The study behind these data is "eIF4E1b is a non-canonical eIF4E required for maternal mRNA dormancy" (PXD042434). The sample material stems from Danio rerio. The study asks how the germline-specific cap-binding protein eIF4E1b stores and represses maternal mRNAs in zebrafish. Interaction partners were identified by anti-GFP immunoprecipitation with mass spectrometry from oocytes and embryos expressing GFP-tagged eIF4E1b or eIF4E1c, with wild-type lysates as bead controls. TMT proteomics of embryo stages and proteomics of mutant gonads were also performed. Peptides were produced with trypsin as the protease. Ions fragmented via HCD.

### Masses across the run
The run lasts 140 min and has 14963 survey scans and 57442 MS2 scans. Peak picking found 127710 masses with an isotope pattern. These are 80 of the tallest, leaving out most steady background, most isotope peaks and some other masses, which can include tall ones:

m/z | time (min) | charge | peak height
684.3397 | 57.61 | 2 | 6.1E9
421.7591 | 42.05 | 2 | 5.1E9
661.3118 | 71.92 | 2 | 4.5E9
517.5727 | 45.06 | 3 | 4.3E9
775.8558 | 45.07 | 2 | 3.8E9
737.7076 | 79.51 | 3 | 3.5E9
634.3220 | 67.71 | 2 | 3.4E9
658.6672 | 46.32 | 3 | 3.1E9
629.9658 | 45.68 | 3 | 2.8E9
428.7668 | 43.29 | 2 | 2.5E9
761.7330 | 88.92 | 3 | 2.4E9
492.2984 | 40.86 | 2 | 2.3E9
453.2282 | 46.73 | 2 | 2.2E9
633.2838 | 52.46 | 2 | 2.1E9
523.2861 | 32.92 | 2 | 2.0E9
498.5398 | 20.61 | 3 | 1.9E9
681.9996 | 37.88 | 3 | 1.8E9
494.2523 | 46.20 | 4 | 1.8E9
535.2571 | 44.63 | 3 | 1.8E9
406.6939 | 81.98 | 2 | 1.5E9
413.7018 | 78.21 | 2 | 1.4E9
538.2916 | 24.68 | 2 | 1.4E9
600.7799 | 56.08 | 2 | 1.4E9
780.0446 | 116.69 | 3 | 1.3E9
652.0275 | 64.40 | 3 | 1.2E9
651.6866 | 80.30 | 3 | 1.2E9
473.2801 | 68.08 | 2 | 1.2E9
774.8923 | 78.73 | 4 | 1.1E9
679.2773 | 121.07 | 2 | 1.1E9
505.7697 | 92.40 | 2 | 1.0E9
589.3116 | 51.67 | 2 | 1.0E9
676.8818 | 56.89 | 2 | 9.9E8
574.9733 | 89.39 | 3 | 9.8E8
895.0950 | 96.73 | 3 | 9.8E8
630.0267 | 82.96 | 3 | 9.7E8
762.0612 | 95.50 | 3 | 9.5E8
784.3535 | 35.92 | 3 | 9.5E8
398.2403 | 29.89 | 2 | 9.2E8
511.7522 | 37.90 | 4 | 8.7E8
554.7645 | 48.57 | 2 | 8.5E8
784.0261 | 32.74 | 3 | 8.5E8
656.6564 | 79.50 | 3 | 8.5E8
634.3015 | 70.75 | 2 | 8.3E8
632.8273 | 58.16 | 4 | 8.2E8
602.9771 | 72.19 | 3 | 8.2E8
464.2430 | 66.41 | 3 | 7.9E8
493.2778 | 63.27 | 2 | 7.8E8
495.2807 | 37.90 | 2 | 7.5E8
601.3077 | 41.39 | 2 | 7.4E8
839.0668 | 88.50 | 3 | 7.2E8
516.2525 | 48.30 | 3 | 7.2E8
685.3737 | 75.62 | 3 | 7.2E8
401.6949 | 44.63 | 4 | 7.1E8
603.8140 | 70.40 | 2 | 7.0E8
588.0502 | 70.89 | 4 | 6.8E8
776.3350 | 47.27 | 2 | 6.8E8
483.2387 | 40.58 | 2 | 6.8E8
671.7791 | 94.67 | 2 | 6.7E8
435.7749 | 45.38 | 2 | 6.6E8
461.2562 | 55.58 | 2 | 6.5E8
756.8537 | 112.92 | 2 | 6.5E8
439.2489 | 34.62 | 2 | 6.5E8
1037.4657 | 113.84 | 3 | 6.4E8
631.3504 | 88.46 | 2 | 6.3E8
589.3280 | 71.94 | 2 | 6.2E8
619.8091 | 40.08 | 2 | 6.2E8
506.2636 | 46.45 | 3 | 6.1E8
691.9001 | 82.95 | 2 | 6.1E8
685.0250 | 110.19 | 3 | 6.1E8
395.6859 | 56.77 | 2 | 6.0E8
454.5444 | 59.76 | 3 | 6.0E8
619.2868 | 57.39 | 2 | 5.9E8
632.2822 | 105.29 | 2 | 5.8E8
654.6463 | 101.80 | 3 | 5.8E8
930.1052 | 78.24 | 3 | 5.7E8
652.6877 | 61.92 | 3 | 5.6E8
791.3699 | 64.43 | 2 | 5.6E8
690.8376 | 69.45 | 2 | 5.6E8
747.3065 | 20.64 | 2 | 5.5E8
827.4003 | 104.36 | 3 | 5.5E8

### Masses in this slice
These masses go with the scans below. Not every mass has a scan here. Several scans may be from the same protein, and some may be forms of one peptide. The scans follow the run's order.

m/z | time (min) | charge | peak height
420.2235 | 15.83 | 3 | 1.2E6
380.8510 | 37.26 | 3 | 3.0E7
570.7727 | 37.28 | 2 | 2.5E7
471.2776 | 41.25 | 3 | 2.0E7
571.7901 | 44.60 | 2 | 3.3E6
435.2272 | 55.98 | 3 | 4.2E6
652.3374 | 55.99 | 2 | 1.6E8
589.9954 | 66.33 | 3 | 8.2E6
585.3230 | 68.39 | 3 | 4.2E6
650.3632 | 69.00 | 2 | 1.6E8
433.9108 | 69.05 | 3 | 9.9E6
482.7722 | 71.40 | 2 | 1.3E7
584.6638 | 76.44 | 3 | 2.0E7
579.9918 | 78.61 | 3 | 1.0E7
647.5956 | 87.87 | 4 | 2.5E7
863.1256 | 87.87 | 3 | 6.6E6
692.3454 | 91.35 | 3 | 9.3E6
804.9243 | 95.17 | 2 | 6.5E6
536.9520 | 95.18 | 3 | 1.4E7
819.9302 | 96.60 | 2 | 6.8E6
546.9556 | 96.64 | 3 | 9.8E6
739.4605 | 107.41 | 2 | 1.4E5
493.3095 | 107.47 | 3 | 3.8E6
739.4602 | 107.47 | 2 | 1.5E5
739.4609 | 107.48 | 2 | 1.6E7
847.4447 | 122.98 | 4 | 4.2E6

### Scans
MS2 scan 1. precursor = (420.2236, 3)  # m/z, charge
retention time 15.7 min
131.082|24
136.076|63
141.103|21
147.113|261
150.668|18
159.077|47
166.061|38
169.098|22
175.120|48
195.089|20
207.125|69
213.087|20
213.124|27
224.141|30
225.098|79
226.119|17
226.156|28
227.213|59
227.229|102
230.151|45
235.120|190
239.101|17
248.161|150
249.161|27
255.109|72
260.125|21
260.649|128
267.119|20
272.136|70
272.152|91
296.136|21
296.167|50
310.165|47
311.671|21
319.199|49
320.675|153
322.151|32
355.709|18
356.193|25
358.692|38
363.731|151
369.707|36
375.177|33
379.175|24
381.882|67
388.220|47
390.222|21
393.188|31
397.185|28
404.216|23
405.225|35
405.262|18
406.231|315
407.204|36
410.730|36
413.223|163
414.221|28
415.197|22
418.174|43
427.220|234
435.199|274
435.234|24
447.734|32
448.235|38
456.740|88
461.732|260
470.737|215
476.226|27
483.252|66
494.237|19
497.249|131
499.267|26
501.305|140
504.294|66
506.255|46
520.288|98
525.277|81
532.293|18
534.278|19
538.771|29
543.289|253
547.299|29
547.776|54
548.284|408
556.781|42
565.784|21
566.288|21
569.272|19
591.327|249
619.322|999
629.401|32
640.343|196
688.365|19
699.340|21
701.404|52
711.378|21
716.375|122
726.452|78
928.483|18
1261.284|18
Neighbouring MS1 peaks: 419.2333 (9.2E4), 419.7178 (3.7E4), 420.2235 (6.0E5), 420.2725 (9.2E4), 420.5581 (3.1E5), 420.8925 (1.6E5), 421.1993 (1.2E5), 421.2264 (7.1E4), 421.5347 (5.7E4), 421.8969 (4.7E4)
Sequence: DRYLAPHSATK, probability 99%
Source protein: a variant or close relative of Vitellogenin 1 (vtg1, Q1LWN2)
Peaks accounted for: 131.082 [internal SA-28], 136.076 [imm(Y)], 141.103 [internal AP-28], 147.113 [y1], 159.077 [internal SA], 169.098 [internal AP], 207.125 [internal PH-28], 225.098 [internal HS], 230.151 [y2-18], 235.120 [internal PH], 248.161 [y2], 255.109 [b2-17], 260.125 [internal SAT], 272.136 [b2], 272.152 [y5^2], 296.136 [internal HSA], 310.165 [b5^2], 311.671 [y6-18^2], 319.199 [y3], 320.675 [y6^2], 322.151 [internal PHS], 356.193 [y7^2], 358.692 [b6^2], 381.882 [y10^3], 388.220 [y4-18], 393.188 [internal APHS], 397.185 [internal HSAT], 406.231 [y4], 407.204 [a3], 414.221 [precursor-18^3], 418.174 [b3-17], 427.220 [b7^2], 435.199 [b3], 461.732 [b8-18^2], 470.737 [b8^2], 494.237 [internal PHSAT], 497.249 [b9-18^2], 504.294 [internal RYLA], 506.255 [b9^2], 520.288 [a4], 525.277 [y5-18], 543.289 [y5], 547.776 [b10-18^2], 548.284 [b4], 556.781 [b10^2], 591.327 [a5], 619.322 [b5], 640.343 [y6], 711.378 [y7], 716.375 [b6]

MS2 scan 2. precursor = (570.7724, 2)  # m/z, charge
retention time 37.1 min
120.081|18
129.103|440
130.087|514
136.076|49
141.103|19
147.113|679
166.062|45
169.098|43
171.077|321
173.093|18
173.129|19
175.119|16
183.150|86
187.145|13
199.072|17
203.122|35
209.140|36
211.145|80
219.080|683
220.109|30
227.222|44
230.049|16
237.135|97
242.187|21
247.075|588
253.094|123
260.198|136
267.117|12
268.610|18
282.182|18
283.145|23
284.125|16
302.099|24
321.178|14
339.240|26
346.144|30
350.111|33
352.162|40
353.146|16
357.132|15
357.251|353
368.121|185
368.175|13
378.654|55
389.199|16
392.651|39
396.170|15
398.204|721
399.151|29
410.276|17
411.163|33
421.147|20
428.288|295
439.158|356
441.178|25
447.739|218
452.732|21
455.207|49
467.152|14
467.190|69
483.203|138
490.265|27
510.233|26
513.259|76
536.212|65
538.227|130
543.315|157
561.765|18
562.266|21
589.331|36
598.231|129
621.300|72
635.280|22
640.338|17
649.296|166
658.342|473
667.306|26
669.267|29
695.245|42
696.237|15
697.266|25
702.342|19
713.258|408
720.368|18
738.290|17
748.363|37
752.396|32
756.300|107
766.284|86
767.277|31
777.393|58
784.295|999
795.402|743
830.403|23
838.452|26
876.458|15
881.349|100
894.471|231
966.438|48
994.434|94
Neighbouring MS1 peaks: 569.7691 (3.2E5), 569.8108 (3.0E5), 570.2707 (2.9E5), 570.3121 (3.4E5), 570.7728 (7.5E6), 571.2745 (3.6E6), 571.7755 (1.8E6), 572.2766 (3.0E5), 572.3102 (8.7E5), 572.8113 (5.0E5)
Sequence: DMVHDDAPLK, probability 99%
Source protein: a variant or close relative of Vitellogenin 1 (vtg1, Q1LWN2)
Peaks accounted for: 129.103 [y1-18], 130.087 [y1-17], 141.103 [internal AP-28], 147.113 [y1], 169.098 [internal AP], 183.150 [internal PL-28], 209.140 [internal VH-28], 211.145 [internal PL], 219.080 [a2], 237.135 [internal VH], 242.187 [y2-18], 247.075 [b2], 253.094 [internal HD], 260.198 [y2], 282.182 [internal APL], 284.125 [internal DAP], 302.099 [internal DDA], 339.240 [y3-18], 346.144 [b3], 352.162 [internal VHD], 357.132 [b6^2], 357.251 [y3], 368.121 [internal HDD], 368.175 [internal MVH], 389.199 [y7-18^2], 392.651 [b7^2], 398.204 [y7^2], 399.151 [internal DDAP], 410.276 [y4-18], 428.288 [y4], 439.158 [internal HDDA], 441.178 [b8^2], 447.739 [y8^2], 455.207 [a4], 467.190 [internal VHDD], 483.203 [b4], 513.259 [y9^2], 543.315 [y5], 561.765 [precursor-18^2], 562.266 [precursor-18^2 iso1], 598.231 [b5], 640.338 [y6-18], 658.342 [y6], 695.245 [b6-18], 713.258 [b6], 756.300 [a7], 766.284 [b7-18], 777.393 [y7-18], 784.295 [b7], 795.402 [y7], 876.458 [y8-18], 881.349 [b8], 894.471 [y8], 966.438 [a9], 994.434 [b9]

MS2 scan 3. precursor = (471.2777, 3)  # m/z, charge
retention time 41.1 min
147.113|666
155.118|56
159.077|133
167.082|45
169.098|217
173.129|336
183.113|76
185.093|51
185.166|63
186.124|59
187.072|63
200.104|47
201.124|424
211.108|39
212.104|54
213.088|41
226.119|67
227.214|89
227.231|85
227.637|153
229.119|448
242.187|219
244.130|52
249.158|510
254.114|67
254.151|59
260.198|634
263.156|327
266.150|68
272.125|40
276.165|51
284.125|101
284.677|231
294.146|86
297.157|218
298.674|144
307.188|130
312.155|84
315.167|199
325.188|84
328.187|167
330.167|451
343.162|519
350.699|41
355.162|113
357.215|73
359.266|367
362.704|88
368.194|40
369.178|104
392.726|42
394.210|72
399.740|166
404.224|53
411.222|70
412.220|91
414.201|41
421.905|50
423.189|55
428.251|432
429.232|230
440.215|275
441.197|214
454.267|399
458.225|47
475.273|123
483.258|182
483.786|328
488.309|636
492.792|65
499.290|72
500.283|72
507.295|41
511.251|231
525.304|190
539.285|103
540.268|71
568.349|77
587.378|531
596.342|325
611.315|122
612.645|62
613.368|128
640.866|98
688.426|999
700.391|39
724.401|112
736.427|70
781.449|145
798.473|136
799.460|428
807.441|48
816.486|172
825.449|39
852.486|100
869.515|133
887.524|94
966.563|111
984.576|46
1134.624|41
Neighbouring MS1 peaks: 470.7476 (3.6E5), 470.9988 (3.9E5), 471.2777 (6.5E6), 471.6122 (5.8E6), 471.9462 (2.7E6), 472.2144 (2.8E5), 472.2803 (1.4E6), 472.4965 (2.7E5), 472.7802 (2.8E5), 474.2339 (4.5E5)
Sequence: IKDAPAQTVEVLK, probability 99%
Source protein: a variant or close relative of Vitellogenin 1 (vtg1, Q1LWN2)
Peaks accounted for: 147.113 [y1], 159.077 [internal DA-28], 169.098 [internal AP], 173.129 [internal TV-28], 183.113 [internal TV-18], 187.072 [internal DA], 200.104 [internal AQ], 201.124 [internal TV], 211.108 [internal VE-18], 229.119 [internal VE], 242.187 [b2], 244.130 [internal KD], 254.151 [b5-18^2], 260.198 [y2], 263.156 [b5^2], 284.125 [internal DAP], 297.157 [internal PAQ], 298.674 [b6^2], 312.155 [internal TVE-18], 315.167 [internal KDA], 328.187 [internal VEV], 330.167 [internal TVE], 355.162 [internal DAPA], 357.215 [b3], 359.266 [y3], 362.704 [b7^2], 368.194 [internal APAQ], 399.740 [y7-18^2], 404.224 [b8-18^2], 411.222 [b4-17], 412.220 [internal KDAP], 428.251 [b4], 458.225 [internal QTVE], 483.786 [y9-18^2], 488.309 [y4], 492.792 [y9^2], 507.295 [b5-18], 525.304 [b5], 568.349 [a6], 587.378 [y5], 596.342 [b6], 640.866 [y12-18^2], 688.426 [y6], 724.401 [b7], 798.473 [y7-18], 799.460 [y7-17], 807.441 [b8-18], 816.486 [y7], 825.449 [b8], 869.515 [y8-18], 887.524 [y8], 966.563 [y9-18], 984.576 [y9], 1134.624 [b11-18]

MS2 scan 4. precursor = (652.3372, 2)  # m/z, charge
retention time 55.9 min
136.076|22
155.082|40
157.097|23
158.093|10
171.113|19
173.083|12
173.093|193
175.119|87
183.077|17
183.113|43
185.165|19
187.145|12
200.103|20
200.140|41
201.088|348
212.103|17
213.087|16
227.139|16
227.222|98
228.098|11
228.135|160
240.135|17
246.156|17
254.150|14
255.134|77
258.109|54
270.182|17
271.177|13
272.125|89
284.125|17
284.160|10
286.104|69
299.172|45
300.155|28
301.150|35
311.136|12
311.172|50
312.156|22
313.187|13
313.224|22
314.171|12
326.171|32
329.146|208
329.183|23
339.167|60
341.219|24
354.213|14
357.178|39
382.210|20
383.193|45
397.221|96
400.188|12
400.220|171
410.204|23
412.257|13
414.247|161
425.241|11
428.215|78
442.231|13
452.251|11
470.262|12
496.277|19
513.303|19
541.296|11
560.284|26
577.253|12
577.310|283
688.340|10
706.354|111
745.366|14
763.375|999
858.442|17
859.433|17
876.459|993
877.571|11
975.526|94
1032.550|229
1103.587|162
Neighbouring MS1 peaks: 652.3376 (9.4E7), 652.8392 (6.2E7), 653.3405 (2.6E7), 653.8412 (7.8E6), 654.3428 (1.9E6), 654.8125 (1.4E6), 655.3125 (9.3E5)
Sequence: AEAGVLGEYPAAR, probability 99%
Source protein: a variant or close relative of Vitellogenin 1 (vtg1, Q1LWN2)
Peaks accounted for: 136.076 [imm(Y)], 157.097 [internal GV], 158.093 [y1-17], 171.113 [internal LG], 173.093 [a2], 175.119 [y1], 183.077 [b2-18], 201.088 [b2], 228.135 [internal AGV], 240.135 [internal PAA], 246.156 [y2], 258.109 [internal EAG], 270.182 [internal GVL], 272.125 [b3], 300.155 [internal LGE], 301.150 [a4], 311.136 [b4-18], 329.146 [b4], 341.219 [internal AGVL], 357.178 [internal EAGV], 397.221 [y4-17], 400.220 [a5], 410.204 [b5-18], 414.247 [y4], 428.215 [b5], 513.303 [a6], 541.296 [b6], 560.284 [y5-17], 577.310 [y5], 688.340 [y6-18], 706.354 [y6], 745.366 [y7-18], 763.375 [y7], 858.442 [y8-18], 859.433 [y8-17], 876.459 [y8], 975.526 [y9], 1032.550 [y10], 1103.587 [y11]

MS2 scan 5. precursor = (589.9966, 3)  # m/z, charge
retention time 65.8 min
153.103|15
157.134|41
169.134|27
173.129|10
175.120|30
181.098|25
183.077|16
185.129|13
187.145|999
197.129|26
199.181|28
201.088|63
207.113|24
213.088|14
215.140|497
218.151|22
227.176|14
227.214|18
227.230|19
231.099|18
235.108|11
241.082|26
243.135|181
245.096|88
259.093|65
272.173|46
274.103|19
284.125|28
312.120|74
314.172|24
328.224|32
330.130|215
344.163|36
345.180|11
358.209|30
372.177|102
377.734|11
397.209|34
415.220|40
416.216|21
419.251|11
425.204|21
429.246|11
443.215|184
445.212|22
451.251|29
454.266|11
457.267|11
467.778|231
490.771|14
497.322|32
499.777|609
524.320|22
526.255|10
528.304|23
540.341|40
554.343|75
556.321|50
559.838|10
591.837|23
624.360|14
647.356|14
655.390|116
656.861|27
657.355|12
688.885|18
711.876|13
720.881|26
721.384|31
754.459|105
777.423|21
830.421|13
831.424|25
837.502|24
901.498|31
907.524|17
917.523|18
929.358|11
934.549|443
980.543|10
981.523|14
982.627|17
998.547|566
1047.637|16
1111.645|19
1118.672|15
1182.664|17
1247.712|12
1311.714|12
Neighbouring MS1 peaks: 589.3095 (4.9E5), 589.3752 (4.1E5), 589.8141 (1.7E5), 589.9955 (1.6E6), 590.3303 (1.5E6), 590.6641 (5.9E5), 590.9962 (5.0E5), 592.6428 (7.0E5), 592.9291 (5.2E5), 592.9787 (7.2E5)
Sequence: TIIEEAIPM(+15.99)VTGPKPR, probability 99%
Source protein: a variant or close relative of Vitellogenin 1 (vtg1, Q1LWN2)
Peaks accounted for: 157.134 [internal AI-28], 175.120 [y1], 183.077 [internal EA-18], 185.129 [internal AI], 187.145 [a2], 197.129 [b2-18], 199.181 [internal II-28], 201.088 [internal EA], 215.140 [b2], 227.176 [internal II], 231.099 [internal EE-28], 241.082 [internal EE-18], 243.135 [internal IE], 245.096 [internal PM(+15.99)], 259.093 [internal EE], 272.173 [y2], 312.120 [internal EEA-18], 314.172 [internal EAI], 328.224 [b3], 330.130 [internal EEA], 344.163 [internal PM(+15.99)V], 372.177 [internal IEE], 377.734 [y7^2], 419.251 [y8-64^2], 443.215 [internal IEEA], 445.212 [internal PM(+15.99)VT], 451.251 [y8^2], 457.267 [b4], 467.778 [y9-64^2], 490.771 [y9-18^2], 497.322 [y4], 499.777 [y9^2], 524.320 [y10-64^2], 554.343 [y5], 556.321 [y10^2], 559.838 [y11-64^2], 591.837 [y11^2], 647.356 [y12-18^2], 655.390 [y6], 688.885 [y13-64^2], 711.876 [y13-18^2], 720.881 [y13^2], 721.384 [y13^2 iso1], 754.459 [y7], 777.423 [y14^2], 837.502 [y8-64], 901.498 [y8], 934.549 [y9-64], 980.543 [y9-18], 981.523 [y9-17], 998.547 [y9], 1047.637 [y10-64], 1118.672 [y11-64], 1182.664 [y11], 1247.712 [y12-64], 1311.714 [y12]

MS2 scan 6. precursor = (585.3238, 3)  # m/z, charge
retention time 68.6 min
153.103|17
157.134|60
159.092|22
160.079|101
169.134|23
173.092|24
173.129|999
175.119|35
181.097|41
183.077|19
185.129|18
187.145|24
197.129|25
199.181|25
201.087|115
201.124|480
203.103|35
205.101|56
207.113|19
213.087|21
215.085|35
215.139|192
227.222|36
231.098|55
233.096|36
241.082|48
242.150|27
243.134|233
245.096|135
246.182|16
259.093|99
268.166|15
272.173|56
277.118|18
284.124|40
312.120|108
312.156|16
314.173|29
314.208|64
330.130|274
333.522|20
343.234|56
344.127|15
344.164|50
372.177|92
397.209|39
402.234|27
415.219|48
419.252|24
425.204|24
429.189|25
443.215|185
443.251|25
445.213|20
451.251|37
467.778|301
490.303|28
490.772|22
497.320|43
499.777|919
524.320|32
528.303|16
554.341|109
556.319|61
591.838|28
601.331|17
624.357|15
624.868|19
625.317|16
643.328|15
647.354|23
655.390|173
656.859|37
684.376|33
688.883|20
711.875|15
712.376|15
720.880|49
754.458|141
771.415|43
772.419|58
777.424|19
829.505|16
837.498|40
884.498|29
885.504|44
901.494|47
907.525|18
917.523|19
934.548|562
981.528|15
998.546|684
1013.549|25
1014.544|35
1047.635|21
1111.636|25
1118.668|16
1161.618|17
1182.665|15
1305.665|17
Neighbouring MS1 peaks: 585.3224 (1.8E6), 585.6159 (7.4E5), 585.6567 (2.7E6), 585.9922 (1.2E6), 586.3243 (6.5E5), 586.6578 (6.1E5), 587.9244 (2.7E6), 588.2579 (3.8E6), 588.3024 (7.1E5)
Sequence: SIIEEAIPM(+15.99)VTGPKPR, probability 99%
Source protein: a variant or close relative of Vitellogenin 1 (vtg1, Q1LWN2)
Peaks accounted for: 157.134 [internal AI-28], 173.092 [internal EA-28], 173.129 [a2], 175.119 [y1], 183.077 [internal EA-18], 185.129 [internal AI], 201.087 [internal EA], 201.124 [b2], 215.139 [internal IE-28], 231.098 [internal EE-28], 241.082 [internal EE-18], 243.134 [internal IE], 245.096 [internal PM(+15.99)], 259.093 [internal EE], 272.173 [y2], 312.120 [internal EEA-18], 314.173 [internal EAI], 314.208 [b3], 330.130 [internal EEA], 344.164 [internal PM(+15.99)V], 372.177 [internal IEE], 419.252 [y8-64^2], 443.215 [internal IEEA], 443.251 [b4], 445.213 [internal PM(+15.99)VT], 451.251 [y8^2], 467.778 [y9-64^2], 490.772 [y9-18^2], 497.320 [y4], 499.777 [y9^2], 524.320 [y10-64^2], 554.341 [y5], 556.319 [y10^2], 591.838 [y11^2], 625.317 [b6-18], 643.328 [b6], 647.354 [y12-18^2], 655.390 [y6], 688.883 [y13-64^2], 711.875 [y13-18^2], 712.376 [y13-18^2 iso1], 720.880 [y13^2], 754.458 [y7], 777.424 [y14^2], 837.498 [y8-64], 901.494 [y8], 934.548 [y9-64], 981.528 [y9-17], 998.546 [y9], 1047.635 [y10-64], 1111.636 [y10], 1118.668 [y11-64], 1182.665 [y11]

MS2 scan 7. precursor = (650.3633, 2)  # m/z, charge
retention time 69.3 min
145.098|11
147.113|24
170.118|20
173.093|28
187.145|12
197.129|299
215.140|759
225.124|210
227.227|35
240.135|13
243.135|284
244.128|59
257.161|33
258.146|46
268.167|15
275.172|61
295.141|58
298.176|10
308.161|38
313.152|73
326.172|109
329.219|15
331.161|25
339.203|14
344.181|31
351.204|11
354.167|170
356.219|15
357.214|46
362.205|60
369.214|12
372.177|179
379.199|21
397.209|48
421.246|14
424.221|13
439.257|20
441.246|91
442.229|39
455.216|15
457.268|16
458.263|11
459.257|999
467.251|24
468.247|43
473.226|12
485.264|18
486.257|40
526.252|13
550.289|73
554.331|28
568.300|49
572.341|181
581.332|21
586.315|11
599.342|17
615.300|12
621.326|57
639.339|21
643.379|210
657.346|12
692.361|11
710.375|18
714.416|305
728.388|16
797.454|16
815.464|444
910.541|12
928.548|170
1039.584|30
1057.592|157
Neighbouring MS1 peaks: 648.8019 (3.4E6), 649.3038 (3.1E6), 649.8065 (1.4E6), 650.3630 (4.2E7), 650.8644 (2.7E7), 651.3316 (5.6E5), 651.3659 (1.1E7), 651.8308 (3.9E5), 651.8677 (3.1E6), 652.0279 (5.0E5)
Sequence: EIELTAALPSQK, probability 99%
Source protein: a variant or close relative of Vitellogenin 1 (vtg1, Q1LWN2)
Peaks accounted for: 145.098 [internal TA-28], 147.113 [y1], 173.093 [internal TA], 215.140 [a2], 225.124 [b2-18], 243.135 [b2], 244.128 [internal TAA], 257.161 [y2-18], 258.146 [y2-17], 275.172 [y2], 295.141 [internal PSQ-18], 298.176 [internal LPS], 313.152 [internal PSQ], 344.181 [a3], 354.167 [b3-18], 356.219 [internal IEL], 357.214 [internal LTAA], 362.205 [y3], 369.214 [internal ALPS], 372.177 [b3], 441.246 [y4-18], 442.229 [y4-17], 457.268 [a4], 459.257 [y4], 467.251 [b4-18], 485.264 [b4], 554.331 [y5-18], 568.300 [b5-18], 572.341 [y5], 586.315 [b5], 639.339 [b6-18], 643.379 [y6], 657.346 [b6], 710.375 [b7-18], 714.416 [y7], 728.388 [b7], 797.454 [y8-18], 815.464 [y8], 910.541 [y9-18], 928.548 [y9], 1039.584 [y10-18], 1057.592 [y10]

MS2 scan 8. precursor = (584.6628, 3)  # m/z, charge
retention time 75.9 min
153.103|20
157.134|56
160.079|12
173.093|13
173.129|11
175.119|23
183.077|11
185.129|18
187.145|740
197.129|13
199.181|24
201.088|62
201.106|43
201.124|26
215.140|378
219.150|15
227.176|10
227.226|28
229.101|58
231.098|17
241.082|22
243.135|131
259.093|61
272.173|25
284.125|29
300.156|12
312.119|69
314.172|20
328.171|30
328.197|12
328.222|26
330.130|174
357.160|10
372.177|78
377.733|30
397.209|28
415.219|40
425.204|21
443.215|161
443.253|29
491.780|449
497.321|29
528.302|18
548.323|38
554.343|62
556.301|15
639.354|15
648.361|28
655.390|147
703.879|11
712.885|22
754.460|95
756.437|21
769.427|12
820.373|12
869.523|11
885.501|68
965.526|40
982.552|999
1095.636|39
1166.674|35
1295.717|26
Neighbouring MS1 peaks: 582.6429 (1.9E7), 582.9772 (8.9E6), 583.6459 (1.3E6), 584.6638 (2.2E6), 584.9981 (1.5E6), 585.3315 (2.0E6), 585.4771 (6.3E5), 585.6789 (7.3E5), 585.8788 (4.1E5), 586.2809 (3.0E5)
Against scan 5, this peptide measures about 16.00 Da lighter. The peaks in common include scan 5's b3, y1, y2, y4, y5, y6, y7 and y7^2. Moved by the same mass, divided by the ion's charge: that scan's y8 to 885.501, y8^2 to 443.253, y9 to 982.552, y9^2 to 491.780, y10^2 to 548.323.
Sequence: TIIEEAIPMVTGPKPR, probability 99%
Source protein: a variant or close relative of Vitellogenin 1 (vtg1, Q1LWN2)
Peaks accounted for: 157.134 [internal AI-28], 173.093 [internal EA-28], 173.129 [internal VT-28], 175.119 [y1], 183.077 [internal EA-18], 185.129 [internal AI], 187.145 [a2], 197.129 [b2-18], 199.181 [internal II-28], 201.088 [internal EA], 201.106 [internal PM-28], 201.124 [internal VT], 215.140 [b2], 227.176 [internal II], 229.101 [internal PM], 231.098 [internal EE-28], 241.082 [internal EE-18], 243.135 [internal IE], 259.093 [internal EE], 272.173 [y2], 312.119 [internal EEA-18], 314.172 [internal EAI], 328.171 [internal PMV], 328.197 [y6^2], 328.222 [b3], 330.130 [internal EEA], 372.177 [internal IEE], 377.733 [y7^2], 443.215 [internal IEEA], 443.253 [y8^2], 491.780 [y9^2], 497.321 [y4], 548.323 [y10^2], 554.343 [y5], 639.354 [y12-18^2], 648.361 [y12^2], 655.390 [y6], 703.879 [y13-18^2], 712.885 [y13^2], 754.460 [y7], 769.427 [y14^2], 885.501 [y8], 965.526 [y9-17], 982.552 [y9], 1095.636 [y10], 1166.674 [y11], 1295.717 [y12]

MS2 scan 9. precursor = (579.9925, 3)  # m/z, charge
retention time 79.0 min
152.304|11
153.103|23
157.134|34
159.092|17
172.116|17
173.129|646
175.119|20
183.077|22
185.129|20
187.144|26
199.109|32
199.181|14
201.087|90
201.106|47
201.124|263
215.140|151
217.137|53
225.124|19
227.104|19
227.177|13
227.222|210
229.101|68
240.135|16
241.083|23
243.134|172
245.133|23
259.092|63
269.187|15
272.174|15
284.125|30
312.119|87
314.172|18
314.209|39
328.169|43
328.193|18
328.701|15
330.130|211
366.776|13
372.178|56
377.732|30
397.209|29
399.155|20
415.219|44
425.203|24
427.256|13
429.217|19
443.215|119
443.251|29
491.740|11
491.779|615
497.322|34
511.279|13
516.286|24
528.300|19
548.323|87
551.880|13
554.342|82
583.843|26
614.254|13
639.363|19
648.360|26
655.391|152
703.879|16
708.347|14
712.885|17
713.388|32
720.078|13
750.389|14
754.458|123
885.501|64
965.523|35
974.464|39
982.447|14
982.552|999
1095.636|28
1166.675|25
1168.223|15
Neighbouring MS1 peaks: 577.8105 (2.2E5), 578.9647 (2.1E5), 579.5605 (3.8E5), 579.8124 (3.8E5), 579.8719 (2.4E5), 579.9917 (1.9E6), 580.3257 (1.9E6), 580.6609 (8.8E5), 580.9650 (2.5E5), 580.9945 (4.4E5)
Against scan 6, this peptide measures about 15.99 Da lighter. Shared peaks include scan 6's b3, b4, y1, y2, y4, y5, y6 and y7. Moved by the same mass, divided by the ion's charge: that scan's y8 to 885.501, y9 to 982.552, y9^2 to 491.779, y10 to 1095.636, y10^2 to 548.323.
Sequence: SIIEEAIPMVTGPKPR, probability 99%
Source protein: a variant or close relative of Vitellogenin 1 (vtg1, Q1LWN2)
Peaks accounted for: 157.134 [internal AI-28], 173.129 [a2], 175.119 [y1], 183.077 [internal EA-18], 185.129 [internal AI], 199.181 [internal II-28], 201.087 [internal EA], 201.106 [internal PM-28], 201.124 [b2], 215.140 [internal IE-28], 225.124 [internal IE-18], 227.177 [internal II], 229.101 [internal PM], 241.083 [internal EE-18], 243.134 [internal IE], 259.092 [internal EE], 272.174 [y2], 312.119 [internal EEA-18], 314.172 [internal EAI], 314.209 [b3], 328.169 [internal PMV], 330.130 [internal EEA], 372.178 [internal IEE], 377.732 [y7^2], 429.217 [internal PMVT], 443.215 [internal IEEA], 443.251 [b4], 491.779 [y9^2], 497.322 [y4], 548.323 [y10^2], 554.342 [y5], 583.843 [y11^2], 639.363 [y12-18^2], 648.360 [y12^2], 655.391 [y6], 703.879 [y13-18^2], 712.885 [y13^2], 754.458 [y7], 885.501 [y8], 965.523 [y9-17], 982.552 [y9], 1095.636 [y10], 1166.675 [y11]

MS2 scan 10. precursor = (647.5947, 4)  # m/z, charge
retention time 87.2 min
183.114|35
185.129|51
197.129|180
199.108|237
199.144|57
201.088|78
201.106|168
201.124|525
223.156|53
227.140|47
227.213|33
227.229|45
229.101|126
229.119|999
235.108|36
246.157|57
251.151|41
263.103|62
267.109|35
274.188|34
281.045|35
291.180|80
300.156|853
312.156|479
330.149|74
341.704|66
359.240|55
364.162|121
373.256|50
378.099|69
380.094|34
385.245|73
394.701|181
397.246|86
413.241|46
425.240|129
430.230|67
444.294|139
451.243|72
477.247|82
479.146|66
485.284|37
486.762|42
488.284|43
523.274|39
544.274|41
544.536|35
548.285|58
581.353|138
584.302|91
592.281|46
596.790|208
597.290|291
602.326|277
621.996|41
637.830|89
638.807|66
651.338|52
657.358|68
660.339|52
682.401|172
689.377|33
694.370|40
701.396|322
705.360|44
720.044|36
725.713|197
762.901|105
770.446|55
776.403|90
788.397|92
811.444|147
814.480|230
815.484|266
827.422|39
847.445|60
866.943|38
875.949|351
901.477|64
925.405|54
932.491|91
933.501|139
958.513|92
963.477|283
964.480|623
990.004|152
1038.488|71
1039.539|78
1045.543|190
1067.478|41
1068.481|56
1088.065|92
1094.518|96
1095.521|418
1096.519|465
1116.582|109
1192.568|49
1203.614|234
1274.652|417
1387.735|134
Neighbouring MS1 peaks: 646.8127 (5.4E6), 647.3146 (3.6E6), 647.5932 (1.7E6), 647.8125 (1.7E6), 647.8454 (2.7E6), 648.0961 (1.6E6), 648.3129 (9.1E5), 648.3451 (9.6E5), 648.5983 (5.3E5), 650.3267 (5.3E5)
Sequence: VEALPVDLPEHIASASFETHAVVR, probability 99%
Source protein: a variant or close relative of Vitellogenin 1 (vtg1, Q1LWN2)
Peaks accounted for: 185.129 [internal AL], 197.129 [internal PV], 199.144 [internal VV], 201.088 [internal EA], 201.124 [a2], 223.156 [internal HI-28], 229.119 [b2], 235.108 [internal SF], 251.151 [internal HI], 267.109 [internal EH], 274.188 [y2], 291.180 [y5^2], 300.156 [b3], 312.156 [internal PVD], 341.704 [y6^2], 364.162 [internal PEH], 373.256 [y3], 385.245 [a4], 413.241 [b4], 425.240 [internal LPVD], 444.294 [y4], 477.247 [internal LPEH], 523.274 [y9^2], 548.285 [internal PEHIA], 581.353 [y5], 584.302 [y16^3], 621.996 [y17^3], 637.830 [y12^2], 651.338 [internal PVDLPE], 657.358 [b12^2], 660.339 [y18^3], 682.401 [y6], 694.370 [y13^2], 725.713 [y20^3], 762.901 [y14^2], 811.444 [y7], 827.422 [y15^2], 866.943 [y16-18^2], 875.949 [y16^2], 932.491 [y17^2], 958.513 [y8], 990.004 [y18^2], 1039.539 [y19^2], 1045.543 [y9], 1088.065 [y20^2], 1116.582 [y10], 1203.614 [y11], 1274.652 [y12], 1387.735 [y13]

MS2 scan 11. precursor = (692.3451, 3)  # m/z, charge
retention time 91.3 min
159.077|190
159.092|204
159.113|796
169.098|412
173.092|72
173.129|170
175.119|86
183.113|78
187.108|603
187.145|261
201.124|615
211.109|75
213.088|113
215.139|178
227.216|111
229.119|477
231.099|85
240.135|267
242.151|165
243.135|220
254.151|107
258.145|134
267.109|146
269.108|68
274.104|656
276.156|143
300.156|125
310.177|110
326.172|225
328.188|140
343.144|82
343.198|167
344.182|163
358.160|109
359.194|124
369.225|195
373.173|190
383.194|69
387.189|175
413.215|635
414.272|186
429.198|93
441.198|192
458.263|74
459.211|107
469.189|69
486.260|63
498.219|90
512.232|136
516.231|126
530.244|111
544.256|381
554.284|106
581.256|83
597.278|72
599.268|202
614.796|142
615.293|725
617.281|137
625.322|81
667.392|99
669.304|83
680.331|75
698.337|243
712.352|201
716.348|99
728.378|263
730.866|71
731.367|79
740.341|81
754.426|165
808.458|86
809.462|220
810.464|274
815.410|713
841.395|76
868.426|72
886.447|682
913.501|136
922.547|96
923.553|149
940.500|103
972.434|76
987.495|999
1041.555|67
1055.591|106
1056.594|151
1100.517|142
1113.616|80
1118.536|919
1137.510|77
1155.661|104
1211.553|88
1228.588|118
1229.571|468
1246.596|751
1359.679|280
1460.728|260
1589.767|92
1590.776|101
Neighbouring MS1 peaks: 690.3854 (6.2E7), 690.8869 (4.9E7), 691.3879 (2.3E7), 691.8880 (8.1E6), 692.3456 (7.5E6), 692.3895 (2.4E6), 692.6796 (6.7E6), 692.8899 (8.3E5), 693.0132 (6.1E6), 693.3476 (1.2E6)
Sequence: VSADLETIQMTASLAMHEK, probability 99%
Source protein: a variant or close relative of Vitellogenin 1 (vtg1, Q1LWN2)
Peaks accounted for: 159.077 [internal SA], 159.113 [a2], 169.098 [b2-18], 173.092 [internal TA], 173.129 [internal SL-28], 183.113 [internal SL-18], 187.108 [b2], 187.145 [internal TI-28], 201.124 [internal SL], 213.088 [internal ET-18], 215.139 [internal TI], 229.119 [internal DL], 231.099 [internal ET], 240.135 [b3-18], 242.151 [internal IQ], 243.135 [internal LE], 258.145 [b3], 267.109 [internal HE], 269.108 [internal MH], 274.104 [internal SAD], 276.156 [y2], 300.156 [internal ADL], 326.172 [internal LET-18], 343.198 [internal TIQ], 344.182 [internal LET], 358.160 [internal DLE], 373.173 [b4], 387.189 [internal SADL], 413.215 [y3], 429.198 [internal ADLE], 458.263 [a5], 459.211 [internal DLET], 469.189 [internal AMHE], 486.260 [b5], 544.256 [y4], 614.796 [y11-18^2], 698.337 [b7-18], 716.348 [b7], 728.378 [y6], 730.866 [y13^2], 731.367 [y13^2 iso1], 815.410 [y7], 886.447 [y8], 987.495 [y9], 1100.517 [y10-18], 1118.536 [y10], 1228.588 [y11-18], 1229.571 [y11-17], 1246.596 [y11], 1359.679 [y12], 1460.728 [b14], 1589.767 [y14], 1590.776 [y14 iso1]

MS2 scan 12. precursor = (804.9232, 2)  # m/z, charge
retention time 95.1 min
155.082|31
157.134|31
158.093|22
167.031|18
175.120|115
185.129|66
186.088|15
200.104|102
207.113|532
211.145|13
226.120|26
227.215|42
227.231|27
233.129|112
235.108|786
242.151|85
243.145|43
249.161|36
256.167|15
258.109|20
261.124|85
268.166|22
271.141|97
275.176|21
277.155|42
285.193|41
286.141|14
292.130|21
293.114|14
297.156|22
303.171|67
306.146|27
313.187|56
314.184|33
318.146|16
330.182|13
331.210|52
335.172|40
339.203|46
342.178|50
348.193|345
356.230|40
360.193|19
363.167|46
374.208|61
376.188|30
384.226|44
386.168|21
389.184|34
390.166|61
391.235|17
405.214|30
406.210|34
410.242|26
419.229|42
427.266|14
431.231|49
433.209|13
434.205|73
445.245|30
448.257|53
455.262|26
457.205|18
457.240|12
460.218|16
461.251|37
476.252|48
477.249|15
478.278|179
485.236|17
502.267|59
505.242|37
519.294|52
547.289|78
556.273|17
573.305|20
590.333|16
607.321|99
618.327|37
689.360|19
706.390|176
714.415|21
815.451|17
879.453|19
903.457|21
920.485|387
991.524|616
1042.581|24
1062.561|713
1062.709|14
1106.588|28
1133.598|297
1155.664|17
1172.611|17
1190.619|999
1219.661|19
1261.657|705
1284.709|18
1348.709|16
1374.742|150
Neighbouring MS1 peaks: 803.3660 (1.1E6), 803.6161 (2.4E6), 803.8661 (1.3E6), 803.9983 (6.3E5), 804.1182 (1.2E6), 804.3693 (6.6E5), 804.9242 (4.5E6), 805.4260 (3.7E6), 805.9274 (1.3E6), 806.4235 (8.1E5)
Sequence: AYLAGAAADVVEFGVR, probability 99%
Source protein: a variant or close relative of Vitellogenin 1 (vtg1, Q1LWN2)
Peaks accounted for: 157.134 [internal LA-28], 158.093 [y1-17], 175.120 [y1], 185.129 [internal LA], 200.104 [internal AGA], 207.113 [a2], 235.108 [b2], 242.151 [internal LAG], 249.161 [internal YL-28], 258.109 [internal AAD], 271.141 [internal AGAA], 277.155 [internal YL], 286.141 [internal ADV], 313.187 [internal LAGA], 314.184 [y3-17], 330.182 [b3-18], 331.210 [y3], 348.193 [b3], 376.188 [internal VEF], 391.235 [a4], 405.214 [internal YLAG], 419.229 [b4], 433.209 [internal VEFG], 448.257 [a5], 461.251 [y4-17], 476.252 [b5], 478.278 [y4], 519.294 [a6], 547.289 [b6], 590.333 [a7], 607.321 [y5], 618.327 [b7], 689.360 [b8], 706.390 [y6], 903.457 [b10], 920.485 [y8], 991.524 [y9], 1062.561 [y10], 1133.598 [y11], 1172.611 [y12-18], 1190.619 [y12], 1261.657 [y13], 1374.742 [y14]

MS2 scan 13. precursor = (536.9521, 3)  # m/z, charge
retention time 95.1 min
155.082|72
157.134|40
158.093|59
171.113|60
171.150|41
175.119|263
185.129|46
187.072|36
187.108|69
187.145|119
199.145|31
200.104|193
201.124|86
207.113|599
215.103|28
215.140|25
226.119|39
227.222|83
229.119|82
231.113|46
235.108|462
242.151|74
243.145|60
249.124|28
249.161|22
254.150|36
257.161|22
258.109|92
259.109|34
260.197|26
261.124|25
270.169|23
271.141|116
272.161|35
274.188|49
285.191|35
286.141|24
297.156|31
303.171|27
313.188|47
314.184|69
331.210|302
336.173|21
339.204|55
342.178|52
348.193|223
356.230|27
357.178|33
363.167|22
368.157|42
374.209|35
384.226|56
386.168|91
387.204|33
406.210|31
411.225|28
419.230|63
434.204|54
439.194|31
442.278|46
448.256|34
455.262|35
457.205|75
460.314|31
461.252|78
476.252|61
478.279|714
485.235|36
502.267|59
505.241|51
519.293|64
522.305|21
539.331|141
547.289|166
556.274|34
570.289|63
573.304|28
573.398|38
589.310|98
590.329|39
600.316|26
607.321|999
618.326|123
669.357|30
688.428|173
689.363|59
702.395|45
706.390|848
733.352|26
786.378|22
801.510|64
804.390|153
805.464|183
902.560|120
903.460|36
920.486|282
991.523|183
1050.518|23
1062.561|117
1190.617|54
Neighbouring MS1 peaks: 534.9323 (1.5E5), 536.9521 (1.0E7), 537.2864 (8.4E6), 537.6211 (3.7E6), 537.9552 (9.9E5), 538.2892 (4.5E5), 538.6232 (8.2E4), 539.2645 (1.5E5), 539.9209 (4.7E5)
Same neutral mass as scan 12, at another charge and at about the same time. The peaks in common include that scan's y3, y4, y5, y6, y8, y9, y10 and y12.
Sequence: AYLAGAAADVVEFGVR, probability 99%
Source protein: a variant or close relative of Vitellogenin 1 (vtg1, Q1LWN2)
Peaks accounted for: 157.134 [internal LA-28], 158.093 [y1-17], 171.150 [internal VV-28], 175.119 [y1], 185.129 [internal LA], 187.072 [internal AD], 187.108 [internal DV-28], 199.145 [internal VV], 200.104 [internal AGA], 201.124 [internal VE-28], 207.113 [a2], 215.103 [internal DV], 229.119 [internal VE], 235.108 [b2], 242.151 [internal LAG], 257.161 [y2-17], 258.109 [internal AAD], 271.141 [internal AGAA], 274.188 [y2], 286.141 [internal ADV], 313.188 [internal LAGA], 314.184 [y3-17], 331.210 [y3], 348.193 [b3], 357.178 [internal AADV], 419.230 [b4], 448.256 [a5], 461.252 [y4-17], 476.252 [b5], 478.279 [y4], 519.293 [a6], 547.289 [b6], 589.310 [y5-18], 590.329 [a7], 600.316 [b7-18], 607.321 [y5], 618.326 [b7], 689.363 [b8], 706.390 [y6], 786.378 [b9-18], 804.390 [b9], 805.464 [y7], 903.460 [b10], 920.486 [y8], 991.523 [y9], 1062.561 [y10], 1190.617 [y12]
Likely also present: GITIDISLLK/2 at m/z 536.84, with 171.113 [b2], 260.197 [y2], 272.161 [b3], 460.314 [y4], 573.398 [y5], 688.428 [y6], 801.510 [y7], 902.560 [y8]

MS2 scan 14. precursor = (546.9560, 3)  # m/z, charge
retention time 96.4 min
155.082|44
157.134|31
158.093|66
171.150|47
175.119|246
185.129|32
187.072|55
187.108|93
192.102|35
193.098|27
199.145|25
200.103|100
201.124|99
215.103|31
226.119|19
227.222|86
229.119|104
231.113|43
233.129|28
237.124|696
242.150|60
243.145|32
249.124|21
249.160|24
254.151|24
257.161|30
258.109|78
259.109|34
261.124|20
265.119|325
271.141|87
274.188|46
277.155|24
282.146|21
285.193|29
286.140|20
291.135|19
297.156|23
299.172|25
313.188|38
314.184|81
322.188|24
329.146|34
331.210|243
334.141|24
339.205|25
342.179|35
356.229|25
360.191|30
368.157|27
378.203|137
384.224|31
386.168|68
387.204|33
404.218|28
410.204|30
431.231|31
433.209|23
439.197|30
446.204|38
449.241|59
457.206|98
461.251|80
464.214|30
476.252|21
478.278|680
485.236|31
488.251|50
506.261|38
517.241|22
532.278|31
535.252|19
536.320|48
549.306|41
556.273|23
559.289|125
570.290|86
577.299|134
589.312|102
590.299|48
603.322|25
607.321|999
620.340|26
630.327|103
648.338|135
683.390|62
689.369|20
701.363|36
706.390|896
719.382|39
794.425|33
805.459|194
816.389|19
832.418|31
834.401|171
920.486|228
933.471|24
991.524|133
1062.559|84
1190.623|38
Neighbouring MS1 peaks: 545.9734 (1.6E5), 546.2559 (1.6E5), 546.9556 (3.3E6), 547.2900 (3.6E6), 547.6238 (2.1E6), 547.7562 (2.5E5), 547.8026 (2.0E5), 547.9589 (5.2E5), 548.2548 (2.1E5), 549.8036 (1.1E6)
Sequence: TYLAGAAADVVEFGVR, probability 99%
Source protein: a variant or close relative of Vitellogenin 1 (vtg1, Q1LWN2)
Peaks accounted for: 157.134 [internal LA-28], 158.093 [y1-17], 171.150 [internal VV-28], 175.119 [y1], 185.129 [internal LA], 187.072 [internal AD], 187.108 [internal DV-28], 199.145 [internal VV], 200.103 [internal AGA], 201.124 [internal VE-28], 215.103 [internal DV], 229.119 [internal VE], 237.124 [a2], 242.150 [internal LAG], 249.160 [internal YL-28], 257.161 [y2-17], 258.109 [internal AAD], 265.119 [b2], 271.141 [internal AGAA], 274.188 [y2], 277.155 [internal YL], 286.140 [internal ADV], 313.188 [internal LAGA], 314.184 [y3-17], 329.146 [internal AAAD], 331.210 [y3], 334.141 [internal EFG], 360.191 [b3-18], 378.203 [b3], 431.231 [b4-18], 433.209 [internal VEFG], 449.241 [b4], 461.251 [y4-17], 478.278 [y4], 488.251 [b5-18], 506.261 [b5], 549.306 [a6], 559.289 [b6-18], 577.299 [b6], 589.312 [y5-18], 590.299 [y5-17], 607.321 [y5], 620.340 [a7], 630.327 [b7-18], 648.338 [b7], 689.369 [y6-17], 701.363 [b8-18], 706.390 [y6], 805.459 [y7], 816.389 [b9-18], 834.401 [b9], 920.486 [y8], 933.471 [b10], 991.524 [y9], 1062.559 [y10], 1190.623 [y12]

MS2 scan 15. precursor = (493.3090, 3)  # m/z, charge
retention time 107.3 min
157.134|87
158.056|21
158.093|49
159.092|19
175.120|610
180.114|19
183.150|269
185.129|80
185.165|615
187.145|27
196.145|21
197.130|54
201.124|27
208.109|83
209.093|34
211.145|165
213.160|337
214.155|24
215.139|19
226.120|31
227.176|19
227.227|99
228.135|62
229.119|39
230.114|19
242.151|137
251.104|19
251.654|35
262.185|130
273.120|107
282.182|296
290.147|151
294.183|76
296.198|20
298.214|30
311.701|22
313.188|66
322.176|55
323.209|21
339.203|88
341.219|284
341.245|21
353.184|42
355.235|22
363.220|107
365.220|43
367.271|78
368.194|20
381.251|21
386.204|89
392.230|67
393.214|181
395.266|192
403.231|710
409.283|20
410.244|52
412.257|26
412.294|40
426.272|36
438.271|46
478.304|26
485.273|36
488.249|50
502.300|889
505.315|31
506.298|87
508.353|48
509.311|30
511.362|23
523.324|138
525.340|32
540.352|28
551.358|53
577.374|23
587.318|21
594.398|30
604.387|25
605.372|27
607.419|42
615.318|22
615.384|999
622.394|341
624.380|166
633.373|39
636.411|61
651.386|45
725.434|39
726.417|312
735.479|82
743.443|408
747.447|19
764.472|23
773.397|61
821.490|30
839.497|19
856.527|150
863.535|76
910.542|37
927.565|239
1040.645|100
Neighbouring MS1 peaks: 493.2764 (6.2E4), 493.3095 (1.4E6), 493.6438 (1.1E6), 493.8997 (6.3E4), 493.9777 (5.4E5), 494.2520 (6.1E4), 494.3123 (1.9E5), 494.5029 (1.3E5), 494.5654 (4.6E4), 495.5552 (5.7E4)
Sequence: LVQPIALQLVLDR, probability 99%
Source protein: a variant or close relative of Vitellogenin 1 (vtg1, Q1LWN2)
Peaks accounted for: 157.134 [internal IA-28], 158.093 [y1-17], 175.120 [y1], 183.150 [internal PI-28], 185.129 [internal IA], 185.165 [a2], 201.124 [internal LD-28], 211.145 [internal PI], 213.160 [b2], 214.155 [internal LQ-28], 226.120 [internal QP], 228.135 [internal VQ], 229.119 [internal LD], 242.151 [internal LQ], 251.654 [y4^2], 273.120 [y2-17], 282.182 [internal PIA], 290.147 [y2], 298.214 [internal IAL], 313.188 [internal ALQ], 323.209 [b3-18], 339.203 [internal QPI], 341.219 [b3], 355.235 [internal LQL], 363.220 [y6-18^2], 386.204 [y3-17], 395.266 [internal PIAL], 403.231 [y3], 410.244 [internal QPIA], 426.272 [internal IALQ], 438.271 [b4], 485.273 [y4-17], 502.300 [y4], 523.324 [internal PIALQ], 551.358 [b5], 594.398 [a6], 604.387 [b6-18], 605.372 [b6-17], 615.384 [y5], 622.394 [b6], 624.380 [y11-18^2], 636.411 [internal PIALQL], 725.434 [y6-18], 726.417 [y6-17], 735.479 [b7], 743.443 [y6], 839.497 [y7-17], 856.527 [y7], 863.535 [b8], 910.542 [y8-17], 927.565 [y8], 1040.645 [y9]

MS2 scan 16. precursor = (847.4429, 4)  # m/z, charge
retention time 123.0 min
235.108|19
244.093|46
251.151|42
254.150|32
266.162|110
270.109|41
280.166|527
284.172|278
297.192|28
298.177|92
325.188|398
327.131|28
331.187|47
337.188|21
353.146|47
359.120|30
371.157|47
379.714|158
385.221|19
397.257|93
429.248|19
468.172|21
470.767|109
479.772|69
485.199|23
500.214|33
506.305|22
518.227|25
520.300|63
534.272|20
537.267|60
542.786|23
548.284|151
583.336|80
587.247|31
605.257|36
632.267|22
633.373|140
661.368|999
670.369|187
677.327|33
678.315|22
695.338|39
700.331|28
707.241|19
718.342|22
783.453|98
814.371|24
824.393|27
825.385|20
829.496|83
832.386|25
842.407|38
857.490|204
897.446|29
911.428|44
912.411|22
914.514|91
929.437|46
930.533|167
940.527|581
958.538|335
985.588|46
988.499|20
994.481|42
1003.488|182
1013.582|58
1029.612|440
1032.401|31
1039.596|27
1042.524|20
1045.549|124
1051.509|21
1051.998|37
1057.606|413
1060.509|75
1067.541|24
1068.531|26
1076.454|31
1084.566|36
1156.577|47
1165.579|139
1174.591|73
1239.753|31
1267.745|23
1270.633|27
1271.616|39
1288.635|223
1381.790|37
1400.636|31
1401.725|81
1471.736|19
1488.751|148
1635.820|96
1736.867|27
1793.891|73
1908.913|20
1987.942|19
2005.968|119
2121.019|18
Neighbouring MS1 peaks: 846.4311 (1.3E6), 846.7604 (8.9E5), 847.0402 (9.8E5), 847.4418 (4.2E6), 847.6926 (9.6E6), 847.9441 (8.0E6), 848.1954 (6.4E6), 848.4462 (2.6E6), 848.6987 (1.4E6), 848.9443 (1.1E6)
Sequence: RDIYLPVTVPINPDGTFSINEDFLSWIHK, probability 99%
Source protein: a variant or close relative of Vitellogenin 1 (vtg1, Q1LWN2)
Peaks accounted for: 235.108 [internal FS], 244.093 [internal NE], 251.151 [internal IH], 266.162 [y2-18], 270.109 [internal PDG], 280.166 [internal PVT-18], 284.172 [y2], 298.177 [internal PVT], 325.188 [internal PIN], 327.131 [internal NPD], 331.187 [b5^2], 359.120 [internal NED], 371.157 [internal PDGT], 379.714 [b6^2], 385.221 [b3], 397.257 [y3], 429.248 [b7^2], 470.767 [b8-18^2], 479.772 [b8^2], 518.227 [internal PDGTF], 520.300 [b9-18^2], 534.272 [internal FLSW], 537.267 [internal PINPD], 548.284 [b4], 583.336 [y4], 605.257 [internal PDGTFS], 633.373 [a5], 661.368 [b5], 670.369 [y5], 783.453 [y6], 829.496 [a7], 857.490 [b7], 897.446 [y15^2], 940.527 [b8-18], 958.538 [b8], 994.481 [y17-18^2], 1003.488 [y17^2], 1029.612 [a9], 1039.596 [b9-18], 1045.549 [y8], 1051.509 [y18-18^2], 1051.998 [y18-17^2], 1057.606 [b9], 1060.509 [y18^2], 1156.577 [y9-18], 1165.579 [y20^2], 1174.591 [y9], 1239.753 [a11], 1267.745 [b11], 1270.633 [y10-18], 1271.616 [y10-17], 1288.635 [y10], 1381.790 [b12], 1401.725 [y11], 1471.736 [y12-17], 1488.751 [y12], 1635.820 [y13], 1736.867 [y14], 1793.891 [y15], 1908.913 [y16], 1987.942 [y17-18], 2005.968 [y17]

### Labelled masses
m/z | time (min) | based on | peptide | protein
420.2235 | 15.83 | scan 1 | DRYLAPHSATK | a variant or close relative of vtg1
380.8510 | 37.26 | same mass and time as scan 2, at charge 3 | DMVHDDAPLK | a variant or close relative of vtg1
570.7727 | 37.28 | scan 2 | DMVHDDAPLK | a variant or close relative of vtg1
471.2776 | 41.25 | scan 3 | IKDAPAQTVEVLK | a variant or close relative of vtg1
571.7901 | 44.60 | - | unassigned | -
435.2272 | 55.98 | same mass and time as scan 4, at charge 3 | AEAGVLGEYPAAR | a variant or close relative of vtg1
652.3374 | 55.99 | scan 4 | AEAGVLGEYPAAR | a variant or close relative of vtg1
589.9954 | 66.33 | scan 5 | TIIEEAIPM(+15.99)VTGPKPR | a variant or close relative of vtg1
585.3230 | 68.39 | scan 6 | SIIEEAIPM(+15.99)VTGPKPR | a variant or close relative of vtg1
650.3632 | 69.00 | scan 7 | EIELTAALPSQK | a variant or close relative of vtg1
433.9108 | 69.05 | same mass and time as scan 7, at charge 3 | EIELTAALPSQK | a variant or close relative of vtg1
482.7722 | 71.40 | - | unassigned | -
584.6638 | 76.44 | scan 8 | TIIEEAIPMVTGPKPR | a variant or close relative of vtg1
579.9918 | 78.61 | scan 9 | SIIEEAIPMVTGPKPR | a variant or close relative of vtg1
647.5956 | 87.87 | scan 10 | VEALPVDLPEHIASASFETHAVVR | a variant or close relative of vtg1
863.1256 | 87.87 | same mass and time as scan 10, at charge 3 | VEALPVDLPEHIASASFETHAVVR | a variant or close relative of vtg1
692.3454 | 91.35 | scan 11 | VSADLETIQMTASLAMHEK | a variant or close relative of vtg1
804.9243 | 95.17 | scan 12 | AYLAGAAADVVEFGVR | a variant or close relative of vtg1
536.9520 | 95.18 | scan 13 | AYLAGAAADVVEFGVR | a variant or close relative of vtg1
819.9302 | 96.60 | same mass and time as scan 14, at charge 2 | TYLAGAAADVVEFGVR | a variant or close relative of vtg1
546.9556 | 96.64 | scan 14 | TYLAGAAADVVEFGVR | a variant or close relative of vtg1
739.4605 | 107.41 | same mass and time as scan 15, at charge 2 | LVQPIALQLVLDR | a variant or close relative of vtg1
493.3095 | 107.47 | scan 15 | LVQPIALQLVLDR | a variant or close relative of vtg1
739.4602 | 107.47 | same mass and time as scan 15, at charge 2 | LVQPIALQLVLDR | a variant or close relative of vtg1
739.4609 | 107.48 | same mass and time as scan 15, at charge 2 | LVQPIALQLVLDR | a variant or close relative of vtg1
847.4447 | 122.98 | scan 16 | RDIYLPVTVPINPDGTFSINEDFLSWIHK | a variant or close relative of vtg1

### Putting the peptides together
- Scans 1, 2, 3, 4, 5, 6, 7, 8, 9, 10, 11, 12, 13, 14, 15 and 16: 13 peptides of Vitellogenin 1 (vtg1, Q1LWN2) or of its close relatives.